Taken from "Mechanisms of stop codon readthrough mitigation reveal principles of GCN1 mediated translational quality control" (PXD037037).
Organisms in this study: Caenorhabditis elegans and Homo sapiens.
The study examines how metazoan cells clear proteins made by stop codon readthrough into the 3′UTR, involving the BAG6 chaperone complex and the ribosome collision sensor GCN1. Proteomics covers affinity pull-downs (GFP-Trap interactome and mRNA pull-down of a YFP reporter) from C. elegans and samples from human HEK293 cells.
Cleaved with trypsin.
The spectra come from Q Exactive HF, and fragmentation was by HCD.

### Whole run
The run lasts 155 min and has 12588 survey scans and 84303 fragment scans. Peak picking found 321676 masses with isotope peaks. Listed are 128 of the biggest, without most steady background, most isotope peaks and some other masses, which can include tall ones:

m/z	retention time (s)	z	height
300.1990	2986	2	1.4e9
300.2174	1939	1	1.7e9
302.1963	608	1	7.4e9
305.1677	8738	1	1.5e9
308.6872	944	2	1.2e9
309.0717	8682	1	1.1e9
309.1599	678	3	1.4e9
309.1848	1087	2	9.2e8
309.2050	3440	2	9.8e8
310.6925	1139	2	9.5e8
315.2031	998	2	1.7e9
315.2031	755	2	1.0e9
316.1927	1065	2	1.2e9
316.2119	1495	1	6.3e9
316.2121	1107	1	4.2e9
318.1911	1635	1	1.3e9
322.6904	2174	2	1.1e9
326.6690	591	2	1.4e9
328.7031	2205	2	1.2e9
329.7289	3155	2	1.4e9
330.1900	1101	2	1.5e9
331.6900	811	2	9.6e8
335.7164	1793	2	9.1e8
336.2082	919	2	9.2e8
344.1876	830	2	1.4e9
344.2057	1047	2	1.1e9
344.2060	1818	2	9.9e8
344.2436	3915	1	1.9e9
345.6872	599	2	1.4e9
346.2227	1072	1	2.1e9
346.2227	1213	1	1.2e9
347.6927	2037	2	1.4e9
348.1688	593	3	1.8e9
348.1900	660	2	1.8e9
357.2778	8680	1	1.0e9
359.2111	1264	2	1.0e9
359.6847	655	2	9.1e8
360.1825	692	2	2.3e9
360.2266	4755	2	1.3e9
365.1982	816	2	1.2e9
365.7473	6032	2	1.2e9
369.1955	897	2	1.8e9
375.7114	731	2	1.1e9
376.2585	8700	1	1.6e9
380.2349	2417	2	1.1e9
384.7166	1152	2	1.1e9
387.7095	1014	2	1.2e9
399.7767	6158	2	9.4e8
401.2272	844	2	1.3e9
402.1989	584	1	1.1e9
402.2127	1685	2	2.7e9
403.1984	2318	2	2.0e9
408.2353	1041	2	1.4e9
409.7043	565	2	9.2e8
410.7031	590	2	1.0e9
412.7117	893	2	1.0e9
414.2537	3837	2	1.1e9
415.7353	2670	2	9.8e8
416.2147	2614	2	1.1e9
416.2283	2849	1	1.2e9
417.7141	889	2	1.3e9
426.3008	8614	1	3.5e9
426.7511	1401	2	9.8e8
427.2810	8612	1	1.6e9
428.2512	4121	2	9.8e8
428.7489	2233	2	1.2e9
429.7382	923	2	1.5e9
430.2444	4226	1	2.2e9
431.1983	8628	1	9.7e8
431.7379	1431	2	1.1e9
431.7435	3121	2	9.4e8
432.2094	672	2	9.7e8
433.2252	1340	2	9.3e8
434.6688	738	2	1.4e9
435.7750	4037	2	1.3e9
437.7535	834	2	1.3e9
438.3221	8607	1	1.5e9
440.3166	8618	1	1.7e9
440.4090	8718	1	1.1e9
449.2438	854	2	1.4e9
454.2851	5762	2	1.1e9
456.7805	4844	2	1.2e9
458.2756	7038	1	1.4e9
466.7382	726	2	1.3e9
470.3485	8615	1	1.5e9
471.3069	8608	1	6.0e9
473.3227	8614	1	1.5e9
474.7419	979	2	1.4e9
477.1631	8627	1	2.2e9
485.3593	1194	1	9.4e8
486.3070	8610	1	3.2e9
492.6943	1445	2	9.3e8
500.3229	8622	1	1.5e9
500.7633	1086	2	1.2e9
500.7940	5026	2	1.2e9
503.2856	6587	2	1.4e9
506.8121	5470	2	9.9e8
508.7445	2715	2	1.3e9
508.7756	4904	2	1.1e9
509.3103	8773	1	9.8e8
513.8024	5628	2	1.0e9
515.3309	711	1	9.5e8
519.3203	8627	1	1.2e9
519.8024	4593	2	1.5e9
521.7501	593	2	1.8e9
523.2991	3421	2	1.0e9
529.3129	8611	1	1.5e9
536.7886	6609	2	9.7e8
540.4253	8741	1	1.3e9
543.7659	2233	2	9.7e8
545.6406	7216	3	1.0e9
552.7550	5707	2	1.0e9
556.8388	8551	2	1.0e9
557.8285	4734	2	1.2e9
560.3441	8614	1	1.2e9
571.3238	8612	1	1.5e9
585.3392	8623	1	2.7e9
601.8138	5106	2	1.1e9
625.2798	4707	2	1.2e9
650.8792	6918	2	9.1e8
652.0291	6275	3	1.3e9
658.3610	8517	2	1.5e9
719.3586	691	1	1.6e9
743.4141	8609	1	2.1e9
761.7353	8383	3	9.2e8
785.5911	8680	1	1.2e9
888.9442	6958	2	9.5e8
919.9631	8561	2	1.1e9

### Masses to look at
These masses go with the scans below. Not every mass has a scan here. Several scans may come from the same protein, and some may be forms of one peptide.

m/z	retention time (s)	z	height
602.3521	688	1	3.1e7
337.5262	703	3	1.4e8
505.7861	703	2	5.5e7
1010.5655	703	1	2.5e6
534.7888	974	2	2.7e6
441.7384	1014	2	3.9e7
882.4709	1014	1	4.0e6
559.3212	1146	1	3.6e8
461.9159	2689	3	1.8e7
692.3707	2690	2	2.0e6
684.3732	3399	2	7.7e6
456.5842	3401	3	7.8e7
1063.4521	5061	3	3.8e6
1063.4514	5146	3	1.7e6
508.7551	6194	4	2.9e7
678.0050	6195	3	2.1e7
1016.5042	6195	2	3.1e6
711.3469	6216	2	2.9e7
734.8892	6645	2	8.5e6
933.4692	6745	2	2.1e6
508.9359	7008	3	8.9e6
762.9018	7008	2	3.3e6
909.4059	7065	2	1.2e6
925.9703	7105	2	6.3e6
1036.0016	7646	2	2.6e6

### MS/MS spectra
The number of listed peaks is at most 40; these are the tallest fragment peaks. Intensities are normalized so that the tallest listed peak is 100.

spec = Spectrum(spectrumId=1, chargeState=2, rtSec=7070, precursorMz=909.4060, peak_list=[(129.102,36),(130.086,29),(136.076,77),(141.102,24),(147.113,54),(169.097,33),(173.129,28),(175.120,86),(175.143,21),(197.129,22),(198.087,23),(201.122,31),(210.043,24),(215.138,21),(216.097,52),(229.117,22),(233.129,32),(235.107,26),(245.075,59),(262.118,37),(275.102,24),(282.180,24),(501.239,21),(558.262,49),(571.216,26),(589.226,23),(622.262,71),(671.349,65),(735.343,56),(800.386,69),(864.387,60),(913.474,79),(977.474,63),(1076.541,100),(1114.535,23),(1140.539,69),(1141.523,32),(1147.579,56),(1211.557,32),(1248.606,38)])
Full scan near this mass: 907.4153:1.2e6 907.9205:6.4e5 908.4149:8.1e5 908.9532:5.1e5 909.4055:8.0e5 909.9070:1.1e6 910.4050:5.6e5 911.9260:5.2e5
Peaks accounted for: y1 = 175.12, y6 = 622.26, y7 = 735.34, y8 = 864.39, y9 = 977.47, y10 = 1140.54, y11 = 1211.56, b2 = 245.08, y5-64 = 501.24, y6-64 = 558.26, y7-64 = 671.35, y8-64 = 800.39, y9-64 = 913.47, y10-64 = 1076.54, y11-64 = 1147.58, b5-18 = 589.23, imm. Y = 136.08
Best candidate: EDFNTAYLELGGM(+15.99)GER (firm)

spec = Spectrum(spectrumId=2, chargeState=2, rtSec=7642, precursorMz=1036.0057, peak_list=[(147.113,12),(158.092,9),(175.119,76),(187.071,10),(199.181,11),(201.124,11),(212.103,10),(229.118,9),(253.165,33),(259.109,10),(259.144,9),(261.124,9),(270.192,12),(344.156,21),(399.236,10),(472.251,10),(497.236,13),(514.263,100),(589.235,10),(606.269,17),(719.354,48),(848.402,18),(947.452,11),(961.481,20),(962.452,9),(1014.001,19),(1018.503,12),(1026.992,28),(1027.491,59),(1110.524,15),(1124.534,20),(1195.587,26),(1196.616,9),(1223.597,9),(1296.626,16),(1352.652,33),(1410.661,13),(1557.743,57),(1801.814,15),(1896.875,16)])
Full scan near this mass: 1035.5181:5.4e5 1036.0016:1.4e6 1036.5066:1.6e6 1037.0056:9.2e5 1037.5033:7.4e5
Peaks accounted for: y1 = 175.12, y6 = 606.27, y7 = 719.35, y8 = 848.40, y9 = 961.48, y10 = 1124.53, y11 = 1195.59, y12 = 1296.63, y13 = 1410.66, y14 = 1557.74, y16 = 1801.81, b2 = 270.19, b3 = 399.24, b4 = 514.26, b8 = 947.45, b9 = 1110.52, b10 = 1223.60, b11 = 1352.65, b17 = 1896.88, y1-17 = 158.09, y3-17 = 344.16, y6-17 = 589.24, b2-17 = 253.17, b4-17 = 497.24, prec-18(2+) = 1026.99, prec-17(2+) = 1027.49, GE internal = 187.07
Best candidate: LREDFNTAYLELGGMGER (firm)

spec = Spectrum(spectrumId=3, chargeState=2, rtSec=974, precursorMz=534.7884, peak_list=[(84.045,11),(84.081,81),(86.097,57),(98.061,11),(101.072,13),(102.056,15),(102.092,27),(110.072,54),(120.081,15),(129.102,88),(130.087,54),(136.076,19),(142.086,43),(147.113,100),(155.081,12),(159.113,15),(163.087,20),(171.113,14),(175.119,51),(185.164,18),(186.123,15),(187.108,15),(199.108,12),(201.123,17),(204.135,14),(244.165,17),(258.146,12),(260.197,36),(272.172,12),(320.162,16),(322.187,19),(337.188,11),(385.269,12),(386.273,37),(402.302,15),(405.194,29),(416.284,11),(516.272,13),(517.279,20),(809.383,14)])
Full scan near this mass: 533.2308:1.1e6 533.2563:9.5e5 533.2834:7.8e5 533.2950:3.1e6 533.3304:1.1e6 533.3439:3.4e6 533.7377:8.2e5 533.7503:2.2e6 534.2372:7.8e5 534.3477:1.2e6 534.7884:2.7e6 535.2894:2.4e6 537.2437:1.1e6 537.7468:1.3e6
Peaks accounted for: -
Best candidate: no peptide assigned

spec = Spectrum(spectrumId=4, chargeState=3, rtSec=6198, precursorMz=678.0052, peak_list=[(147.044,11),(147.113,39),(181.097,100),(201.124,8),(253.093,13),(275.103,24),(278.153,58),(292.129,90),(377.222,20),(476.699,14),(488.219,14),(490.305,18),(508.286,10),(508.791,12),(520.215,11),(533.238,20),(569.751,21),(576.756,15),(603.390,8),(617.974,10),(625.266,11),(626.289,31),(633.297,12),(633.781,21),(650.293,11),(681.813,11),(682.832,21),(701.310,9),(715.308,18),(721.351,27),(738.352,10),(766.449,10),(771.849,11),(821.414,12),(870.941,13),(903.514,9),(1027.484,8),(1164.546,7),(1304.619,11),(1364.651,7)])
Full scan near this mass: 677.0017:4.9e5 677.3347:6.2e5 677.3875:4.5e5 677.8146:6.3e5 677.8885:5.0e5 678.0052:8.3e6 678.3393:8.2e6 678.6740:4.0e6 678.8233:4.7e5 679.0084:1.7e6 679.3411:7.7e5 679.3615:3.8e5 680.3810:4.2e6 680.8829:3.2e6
Peaks accounted for: y1 = 147.11, y2 = 278.15, y3 = 377.22, y4 = 490.31, y5 = 603.39, y6 = 766.45, y7 = 903.51, y11 = 1304.62, y12(2+) = 721.35, y14(2+) = 821.41, y15(2+) = 870.94, b2 = 292.13, b11(2+) = 633.78, b12(2+) = 715.31, b13(2+) = 771.85, b2-17 = 275.10, b11-17(2+) = 625.27, SI internal = 201.12, HD internal = 253.09
Best candidate: YQVSIHDNGDHYLLVMK (firm)

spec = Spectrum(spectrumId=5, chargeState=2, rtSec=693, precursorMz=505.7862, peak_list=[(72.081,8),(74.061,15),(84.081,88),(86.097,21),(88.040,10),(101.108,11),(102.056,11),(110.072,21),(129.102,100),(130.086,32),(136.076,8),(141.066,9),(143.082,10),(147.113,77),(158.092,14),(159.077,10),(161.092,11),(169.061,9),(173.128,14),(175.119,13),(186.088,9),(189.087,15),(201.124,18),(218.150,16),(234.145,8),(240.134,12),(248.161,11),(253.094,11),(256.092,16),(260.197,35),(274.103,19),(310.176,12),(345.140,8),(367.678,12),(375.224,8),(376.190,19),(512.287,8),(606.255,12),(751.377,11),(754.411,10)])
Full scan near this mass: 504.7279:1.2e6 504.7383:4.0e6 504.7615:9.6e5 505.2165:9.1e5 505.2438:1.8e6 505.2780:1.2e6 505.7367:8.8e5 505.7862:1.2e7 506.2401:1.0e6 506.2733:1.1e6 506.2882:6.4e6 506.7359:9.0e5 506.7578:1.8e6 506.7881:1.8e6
Peaks accounted for: y1 = 147.11, y2 = 260.20, y3 = 375.22, y4 = 512.29, y6 = 754.41, b6 = 751.38, b6(2+) = 376.19, y1-18 = 129.10, y1-17 = 130.09, b2-17 = 240.13, b6-17(2+) = 367.68, a1 = 101.11, imm. K-17 = 84.08, imm. L/I = 86.10, imm. D = 88.04, imm. E = 102.06, imm. H = 110.07
Best candidate: KQELHDLK (firm)

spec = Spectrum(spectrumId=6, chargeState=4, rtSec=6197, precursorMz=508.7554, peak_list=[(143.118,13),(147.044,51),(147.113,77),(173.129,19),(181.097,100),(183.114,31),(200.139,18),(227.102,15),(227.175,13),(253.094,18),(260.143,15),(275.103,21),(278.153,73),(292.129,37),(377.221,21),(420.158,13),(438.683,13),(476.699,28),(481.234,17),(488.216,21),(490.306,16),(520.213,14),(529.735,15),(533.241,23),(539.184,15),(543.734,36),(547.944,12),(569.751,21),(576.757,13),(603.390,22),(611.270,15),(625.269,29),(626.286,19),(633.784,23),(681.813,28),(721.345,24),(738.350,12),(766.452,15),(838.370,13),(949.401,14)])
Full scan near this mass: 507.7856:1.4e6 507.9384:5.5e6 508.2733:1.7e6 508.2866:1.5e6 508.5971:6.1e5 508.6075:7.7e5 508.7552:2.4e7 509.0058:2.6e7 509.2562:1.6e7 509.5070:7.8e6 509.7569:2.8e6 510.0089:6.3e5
Same neutral mass as scan 4, at another charge and at about the same time. Shared peaks include scan 4's b11(2+), y1, y2, y3, y4, y5, y6 and y12(2+).
Peaks accounted for: y1 = 147.11, y2 = 278.15, y3 = 377.22, y4 = 490.31, y5 = 603.39, y6 = 766.45, y12(2+) = 721.35, y12(3+) = 481.23, y14(3+) = 547.94, b2 = 292.13, b11(2+) = 633.78, y2-18 = 260.14, b2-17 = 275.10, b11-17(2+) = 625.27
Best candidate: YQVSIHDNGDHYLLVMK (firm)

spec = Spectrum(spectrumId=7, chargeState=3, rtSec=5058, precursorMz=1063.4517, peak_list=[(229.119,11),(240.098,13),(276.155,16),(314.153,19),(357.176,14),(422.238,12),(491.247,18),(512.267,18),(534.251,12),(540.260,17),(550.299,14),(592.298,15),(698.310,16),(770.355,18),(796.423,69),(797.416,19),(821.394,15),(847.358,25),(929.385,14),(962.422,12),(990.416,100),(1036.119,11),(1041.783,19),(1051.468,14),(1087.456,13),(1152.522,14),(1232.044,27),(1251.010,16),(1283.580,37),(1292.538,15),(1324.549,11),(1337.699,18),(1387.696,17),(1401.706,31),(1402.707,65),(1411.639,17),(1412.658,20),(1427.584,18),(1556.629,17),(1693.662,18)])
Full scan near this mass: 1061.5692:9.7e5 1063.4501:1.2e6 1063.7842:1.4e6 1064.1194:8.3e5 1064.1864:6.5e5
Peaks accounted for: y2 = 276.16, y4 = 491.25, y5 = 592.30, y7 = 821.39, y10 = 1152.52, y12 = 1427.58, y13 = 1556.63, y14(2+) = 847.36, y20(2+) = 1251.01, y21(2+) = 1324.55, b5 = 540.26, y21-64(2+) = 1292.54, b3-18 = 314.15, a5 = 512.27, prec-64(3+) = 1041.78
Best candidate: MTVAHM(+15.99)WYDETIHEC(+57.02)DTTETQTSQEK via the M+1 peak (fair); else MTVAHMW(+15.99)YDETIHEC(+57.02)DTTETQTSQEK via the M+1 peak (speculative)

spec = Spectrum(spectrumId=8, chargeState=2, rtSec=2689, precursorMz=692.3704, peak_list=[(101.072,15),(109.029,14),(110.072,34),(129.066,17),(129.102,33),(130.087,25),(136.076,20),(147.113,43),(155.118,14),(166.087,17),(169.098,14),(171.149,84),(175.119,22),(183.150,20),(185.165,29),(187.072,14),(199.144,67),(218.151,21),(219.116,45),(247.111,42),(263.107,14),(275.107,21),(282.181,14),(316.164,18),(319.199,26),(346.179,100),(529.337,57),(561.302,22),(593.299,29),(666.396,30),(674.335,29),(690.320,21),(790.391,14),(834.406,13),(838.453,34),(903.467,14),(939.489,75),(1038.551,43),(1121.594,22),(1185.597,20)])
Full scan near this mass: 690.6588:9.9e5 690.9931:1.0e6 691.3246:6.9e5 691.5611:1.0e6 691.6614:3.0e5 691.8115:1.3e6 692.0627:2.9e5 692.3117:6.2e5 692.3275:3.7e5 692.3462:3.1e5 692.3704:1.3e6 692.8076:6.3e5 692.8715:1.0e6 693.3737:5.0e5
Peaks accounted for: y1 = 147.11, y2 = 218.15, y3 = 319.20, y5 = 529.34, y6 = 666.40, y8 = 838.45, y9 = 939.49, y10 = 1038.55, y11 = 1185.60, y11(2+) = 593.30, b2 = 199.14, b3 = 346.18, y1-18 = 129.10, y1-17 = 130.09, y11-64 = 1121.59, y11-64(2+) = 561.30, b3-64 = 282.18, a2 = 171.15, VM(+15.99)-28 internal = 219.12, VM(+15.99) internal = 247.11, imm. H = 110.07
Best candidate: VVM(+15.99)VTGDHPITAK (firm)

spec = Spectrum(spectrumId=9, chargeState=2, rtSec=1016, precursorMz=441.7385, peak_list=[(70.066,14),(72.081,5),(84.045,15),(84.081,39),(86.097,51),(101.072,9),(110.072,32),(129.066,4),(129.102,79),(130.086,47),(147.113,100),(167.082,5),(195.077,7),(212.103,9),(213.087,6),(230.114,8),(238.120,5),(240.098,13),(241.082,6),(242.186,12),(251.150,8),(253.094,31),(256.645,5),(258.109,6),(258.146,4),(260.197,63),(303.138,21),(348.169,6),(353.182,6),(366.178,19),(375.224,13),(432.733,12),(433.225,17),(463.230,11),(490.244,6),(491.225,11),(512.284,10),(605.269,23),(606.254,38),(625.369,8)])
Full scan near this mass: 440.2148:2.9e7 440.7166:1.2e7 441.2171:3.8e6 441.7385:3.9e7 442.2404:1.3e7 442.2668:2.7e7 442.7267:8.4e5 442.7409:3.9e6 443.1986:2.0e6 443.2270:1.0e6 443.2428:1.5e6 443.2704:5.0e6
Compared with scan 5, this peptide measures about 128.10 Da lighter. The peaks in common include that scan's y1, y2, y3 and y4.
Peaks accounted for: y1 = 147.11, y2 = 260.20, y3 = 375.22, y4 = 512.28, y4(2+) = 256.65, y5 = 625.37, b2 = 258.11, y1-18 = 129.10, y1-17 = 130.09, y2-18 = 242.19, b2-18 = 240.10, b2-17 = 241.08, b3-18 = 353.18, b4-18 = 490.24, b4-17 = 491.23, b5-18 = 605.27, b5-17 = 606.25, b5-18(2+) = 303.14, a1 = 101.07, a2 = 230.11, prec-18(2+) = 432.73, prec-17(2+) = 433.23, LH internal = 251.15, HD internal = 253.09, LHD internal = 366.18, imm. E-18 = 84.05, imm. K-17 = 84.08, imm. L/I = 86.10, imm. H = 110.07
Best candidate: QELHDLK (firm)

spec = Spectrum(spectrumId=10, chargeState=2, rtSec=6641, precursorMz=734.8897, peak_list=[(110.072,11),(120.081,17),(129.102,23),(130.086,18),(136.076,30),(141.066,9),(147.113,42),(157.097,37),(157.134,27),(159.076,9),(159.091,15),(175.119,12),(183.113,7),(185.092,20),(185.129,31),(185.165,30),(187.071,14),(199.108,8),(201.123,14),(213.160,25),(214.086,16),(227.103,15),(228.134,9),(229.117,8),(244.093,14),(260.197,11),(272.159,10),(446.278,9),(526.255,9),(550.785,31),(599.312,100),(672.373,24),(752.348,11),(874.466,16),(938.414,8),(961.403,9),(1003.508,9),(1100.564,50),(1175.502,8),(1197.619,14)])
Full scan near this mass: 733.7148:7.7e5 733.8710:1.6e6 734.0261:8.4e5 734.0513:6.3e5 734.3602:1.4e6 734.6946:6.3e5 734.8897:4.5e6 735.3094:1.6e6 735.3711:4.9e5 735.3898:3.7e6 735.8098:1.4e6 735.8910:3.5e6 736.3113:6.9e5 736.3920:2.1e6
Peaks accounted for: y1 = 147.11, y2 = 260.20, y3 = 446.28, y5 = 672.37, y7 = 874.47, y8 = 1003.51, y9 = 1100.56, y9(2+) = 550.79, y10 = 1197.62, y10(2+) = 599.31, b2 = 185.13, b3 = 272.16, y1-18 = 129.10, y1-17 = 130.09, a2 = 157.13, SP-28 internal = 157.10, LS-18 internal = 183.11, SP internal = 185.09, TP internal = 199.11, LS internal = 201.12, PE internal = 227.10, PPETT internal = 526.26, imm. W = 159.09
Best candidate: ALSPPETTPEWIK (firm)

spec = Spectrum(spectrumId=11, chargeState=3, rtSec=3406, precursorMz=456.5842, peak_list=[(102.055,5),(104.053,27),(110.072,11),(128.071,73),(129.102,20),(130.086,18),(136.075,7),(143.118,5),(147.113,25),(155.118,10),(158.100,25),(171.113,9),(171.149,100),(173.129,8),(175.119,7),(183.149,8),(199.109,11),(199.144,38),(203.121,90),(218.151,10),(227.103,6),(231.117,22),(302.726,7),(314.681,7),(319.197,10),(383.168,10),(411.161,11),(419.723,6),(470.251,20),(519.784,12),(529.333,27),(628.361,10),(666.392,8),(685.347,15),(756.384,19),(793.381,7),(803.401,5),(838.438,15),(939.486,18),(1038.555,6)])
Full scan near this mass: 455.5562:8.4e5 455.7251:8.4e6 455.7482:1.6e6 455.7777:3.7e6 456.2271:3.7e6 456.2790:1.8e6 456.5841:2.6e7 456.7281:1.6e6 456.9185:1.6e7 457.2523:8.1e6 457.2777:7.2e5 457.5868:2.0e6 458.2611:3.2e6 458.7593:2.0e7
Against scan 8, this peptide measures about 16.00 Da lighter. Shared peaks include that scan's y1, y2, y3, y5, y6, y8, y9 and y10.
Peaks accounted for: y1 = 147.11, y2 = 218.15, y3 = 319.20, y5 = 529.33, y6 = 666.39, y8 = 838.44, y8(2+) = 419.72, y9 = 939.49, y9(2+) = 470.25, y10 = 1038.56, y10(2+) = 519.78, b2 = 199.14, y1-18 = 129.10, y1-17 = 130.09, a2 = 171.15, VM-28 internal = 203.12, VM internal = 231.12, TGDH internal = 411.16, imm. M = 104.05, imm. H = 110.07
Best candidate: VVMVTGDHPITAK (firm)

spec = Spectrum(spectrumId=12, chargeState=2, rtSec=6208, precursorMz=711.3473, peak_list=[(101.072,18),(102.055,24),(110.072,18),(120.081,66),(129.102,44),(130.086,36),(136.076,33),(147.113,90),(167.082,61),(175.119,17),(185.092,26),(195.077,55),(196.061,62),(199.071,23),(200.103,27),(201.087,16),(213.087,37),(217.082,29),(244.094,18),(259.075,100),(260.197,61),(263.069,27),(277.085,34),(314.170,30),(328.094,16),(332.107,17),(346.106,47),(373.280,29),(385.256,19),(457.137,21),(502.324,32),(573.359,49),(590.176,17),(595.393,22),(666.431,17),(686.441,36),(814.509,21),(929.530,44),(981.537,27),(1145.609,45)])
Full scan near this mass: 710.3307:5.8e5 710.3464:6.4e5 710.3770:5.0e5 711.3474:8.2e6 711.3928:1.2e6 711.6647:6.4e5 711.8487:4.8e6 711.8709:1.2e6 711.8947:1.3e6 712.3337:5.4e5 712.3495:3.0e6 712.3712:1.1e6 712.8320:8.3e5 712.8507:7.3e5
Peaks accounted for: y1 = 147.11, y2 = 260.20, y3 = 373.28, y4 = 502.32, y5 = 573.36, y6 = 686.44, y7 = 814.51, y8 = 929.53, y10 = 1145.61, b2 = 277.09, y1-18 = 129.10, y1-17 = 130.09, b2-64 = 213.09, b2-18 = 259.08, b3-18 = 346.11, b5-18 = 590.18, a1 = 102.06, SE-18 internal = 199.07, AE internal = 201.09, SE internal = 217.08, DQ internal = 244.09, LAE internal = 314.17, SED internal = 332.11, imm. Q = 101.07
Best candidate: EM(+15.99)SEDQLAEIIK (firm)

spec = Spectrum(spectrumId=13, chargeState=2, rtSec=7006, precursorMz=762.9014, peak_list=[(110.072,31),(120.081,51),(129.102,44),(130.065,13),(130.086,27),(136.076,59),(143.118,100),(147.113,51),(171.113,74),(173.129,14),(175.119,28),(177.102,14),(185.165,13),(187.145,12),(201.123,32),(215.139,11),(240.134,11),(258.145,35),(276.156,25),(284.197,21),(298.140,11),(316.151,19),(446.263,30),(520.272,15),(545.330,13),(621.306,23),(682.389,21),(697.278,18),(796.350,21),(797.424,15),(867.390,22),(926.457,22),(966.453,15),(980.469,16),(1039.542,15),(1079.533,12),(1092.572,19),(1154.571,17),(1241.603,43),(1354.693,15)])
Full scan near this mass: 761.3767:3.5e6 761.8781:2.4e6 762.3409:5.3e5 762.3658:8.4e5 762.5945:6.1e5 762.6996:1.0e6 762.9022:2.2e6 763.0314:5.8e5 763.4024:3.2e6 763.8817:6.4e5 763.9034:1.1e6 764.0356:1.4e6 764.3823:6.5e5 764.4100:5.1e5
Peaks accounted for: y1 = 147.11, y2 = 276.16, y4 = 446.26, y5 = 545.33, y6 = 682.39, y7 = 797.42, y8 = 926.46, y9 = 1039.54, y9(2+) = 520.27, y10 = 1154.57, y11 = 1241.60, y11(2+) = 621.31, y12 = 1354.69, b2 = 171.11, b3 = 284.20, b9 = 980.47, b10 = 1079.53, y1-18 = 129.10, y1-17 = 130.09, y2-18 = 258.15, a2 = 143.12, IS-28 internal = 173.13, IS internal = 201.12, ISD-18 internal = 298.14, ISD internal = 316.15, imm. H = 110.07
Best candidate: GIISDLEDHVAVEK (firm)

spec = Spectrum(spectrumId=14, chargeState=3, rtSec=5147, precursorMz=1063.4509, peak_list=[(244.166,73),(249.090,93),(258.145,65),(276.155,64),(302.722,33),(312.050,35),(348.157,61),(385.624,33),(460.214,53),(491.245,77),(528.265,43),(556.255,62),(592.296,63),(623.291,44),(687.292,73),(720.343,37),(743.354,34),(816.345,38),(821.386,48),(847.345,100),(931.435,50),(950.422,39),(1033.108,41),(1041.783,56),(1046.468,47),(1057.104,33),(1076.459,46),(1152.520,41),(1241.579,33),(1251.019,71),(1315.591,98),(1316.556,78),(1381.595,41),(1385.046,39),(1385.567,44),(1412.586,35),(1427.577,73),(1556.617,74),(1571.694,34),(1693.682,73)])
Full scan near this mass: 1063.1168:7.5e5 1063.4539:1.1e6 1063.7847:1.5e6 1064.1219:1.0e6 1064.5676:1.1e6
Peaks accounted for: y2 = 276.16, y4 = 491.25, y5 = 592.30, y6 = 720.34, y7 = 821.39, y10 = 1152.52, y12 = 1427.58, y13 = 1556.62, y14 = 1693.68, y14(2+) = 847.35, y18(2+) = 1076.46, y20(2+) = 1251.02, y21(2+) = 1316.56, b2 = 249.09, b3 = 348.16, b5 = 556.26, b6 = 687.29, b13(2+) = 816.35, y2-18 = 258.15, b6-64 = 623.29, prec-64(3+) = 1041.78, prec-18(3+) = 1057.10
Best candidate: M(+15.99)TVAHMWYDETIHEC(+57.02)DTTETQTSQEK via the M+1 peak (firm)

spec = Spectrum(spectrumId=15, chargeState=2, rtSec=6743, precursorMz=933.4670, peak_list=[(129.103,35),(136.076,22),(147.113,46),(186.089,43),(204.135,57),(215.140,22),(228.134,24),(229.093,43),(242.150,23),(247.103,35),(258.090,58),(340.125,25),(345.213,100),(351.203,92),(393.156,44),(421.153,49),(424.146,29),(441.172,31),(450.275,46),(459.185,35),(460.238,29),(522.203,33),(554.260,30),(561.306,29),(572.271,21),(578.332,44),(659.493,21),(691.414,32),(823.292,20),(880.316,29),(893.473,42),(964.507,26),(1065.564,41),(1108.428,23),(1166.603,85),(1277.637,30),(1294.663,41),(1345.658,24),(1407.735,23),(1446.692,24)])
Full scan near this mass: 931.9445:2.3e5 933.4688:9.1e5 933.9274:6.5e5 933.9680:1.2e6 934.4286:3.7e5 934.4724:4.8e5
Peaks accounted for: y1 = 147.11, y2 = 204.14, y3 = 351.20, y4 = 450.28, y5 = 578.33, y6 = 691.41, y8 = 893.47, y9 = 964.51, y10 = 1065.56, y11 = 1166.60, y12 = 1294.66, y13 = 1407.74, b5 = 459.19, b6 = 572.27, y1-18 = 129.10, y5-17 = 561.31, y12-17 = 1277.64, b4-18 = 340.13, b5-18 = 441.17, b6-18 = 554.26, GQ internal = 186.09, TL internal = 215.14, QV internal = 228.13, LQ internal = 242.15
Best candidate: GDGQTLQTTASDIQVFGK (firm)

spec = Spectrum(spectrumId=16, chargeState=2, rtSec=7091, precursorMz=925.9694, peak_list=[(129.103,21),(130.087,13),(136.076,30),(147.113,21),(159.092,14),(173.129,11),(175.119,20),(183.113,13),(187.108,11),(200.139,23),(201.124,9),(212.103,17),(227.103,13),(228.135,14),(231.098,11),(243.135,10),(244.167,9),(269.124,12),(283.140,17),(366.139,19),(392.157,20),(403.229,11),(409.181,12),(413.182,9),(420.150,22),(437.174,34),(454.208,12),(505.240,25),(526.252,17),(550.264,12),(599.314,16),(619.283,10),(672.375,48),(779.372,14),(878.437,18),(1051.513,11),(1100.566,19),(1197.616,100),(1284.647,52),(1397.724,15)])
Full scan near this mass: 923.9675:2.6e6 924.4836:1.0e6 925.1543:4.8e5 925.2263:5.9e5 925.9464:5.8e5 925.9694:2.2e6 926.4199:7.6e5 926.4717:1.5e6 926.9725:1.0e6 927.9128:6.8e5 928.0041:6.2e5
Compared with scan 10, the neutral mass is about 382.16 Da heavier. The peaks in common include that scan's y1, y5, y9, y10 and y10(2+).
Peaks accounted for: y1 = 147.11, y5 = 672.38, y9 = 1100.57, y10 = 1197.62, y10(2+) = 599.31, y11 = 1284.65, y12 = 1397.72, b3 = 269.12, b5 = 454.21, y1-18 = 129.10, y1-17 = 130.09, b4-17 = 366.14, b5-17 = 437.17, b6-17 = 550.26, LS-28 internal = 173.13, LS-18 internal = 183.11, LS internal = 201.12, PN internal = 212.10, PE internal = 227.10, ET internal = 231.10, PNA internal = 283.14, PEW internal = 413.18, PPETT internal = 526.25, imm. W = 159.09
Best candidate: NGPNALSPPETTPEWIK (good)

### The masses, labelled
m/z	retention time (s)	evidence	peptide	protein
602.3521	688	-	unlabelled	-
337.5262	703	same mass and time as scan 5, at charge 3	KQELHDLK	eat-6
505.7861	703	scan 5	KQELHDLK	eat-6
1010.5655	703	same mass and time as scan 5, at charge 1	KQELHDLK	eat-6
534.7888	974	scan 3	unlabelled	-
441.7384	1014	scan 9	QELHDLK	eat-6
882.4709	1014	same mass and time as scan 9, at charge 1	QELHDLK	eat-6
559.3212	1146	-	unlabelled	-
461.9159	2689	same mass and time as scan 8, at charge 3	VVM(+15.99)VTGDHPITAK	eat-6
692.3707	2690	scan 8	VVM(+15.99)VTGDHPITAK	eat-6
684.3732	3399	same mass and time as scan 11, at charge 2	VVMVTGDHPITAK	eat-6
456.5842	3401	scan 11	VVMVTGDHPITAK	eat-6
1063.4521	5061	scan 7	MTVAHM(+15.99)WYDETIHEC(+57.02)DTTETQTSQEK via the M+1 peak (site uncertain)	eat-6
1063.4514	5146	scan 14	M(+15.99)TVAHMWYDETIHEC(+57.02)DTTETQTSQEK via the M+1 peak	eat-6
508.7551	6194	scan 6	YQVSIHDNGDHYLLVMK	eat-6
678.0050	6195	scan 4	YQVSIHDNGDHYLLVMK	eat-6
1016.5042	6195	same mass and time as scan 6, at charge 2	YQVSIHDNGDHYLLVMK	eat-6
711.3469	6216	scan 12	EM(+15.99)SEDQLAEIIK	eat-6
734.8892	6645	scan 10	ALSPPETTPEWIK	eat-6
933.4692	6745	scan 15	GDGQTLQTTASDIQVFGK	tufm-2
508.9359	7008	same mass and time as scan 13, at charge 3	GIISDLEDHVAVEK	tufm-2
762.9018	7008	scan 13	GIISDLEDHVAVEK	tufm-2
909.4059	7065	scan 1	EDFNTAYLELGGM(+15.99)GER	eat-6
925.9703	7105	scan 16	NGPNALSPPETTPEWIK	eat-6
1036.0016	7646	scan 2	LREDFNTAYLELGGMGER	eat-6

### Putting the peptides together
- Scans 1, 2, 4, 5, 6, 7, 8, 9, 10, 11, 12, 14 and 16: 10 peptides of Sodium/potassium-transporting ATPase subunit alpha (eat-6, P90735). These scans cover residues 7-14, 53-69, 364-389, 465-481, 507-524, 586-598 and 645-656 of its 996 residues.
- Scans 13 and 15: 2 peptides of protein-synthesizing GTPase (tufm-2, G5EDF5). These scans cover residues 276-293 and 416-429 of its 439 residues.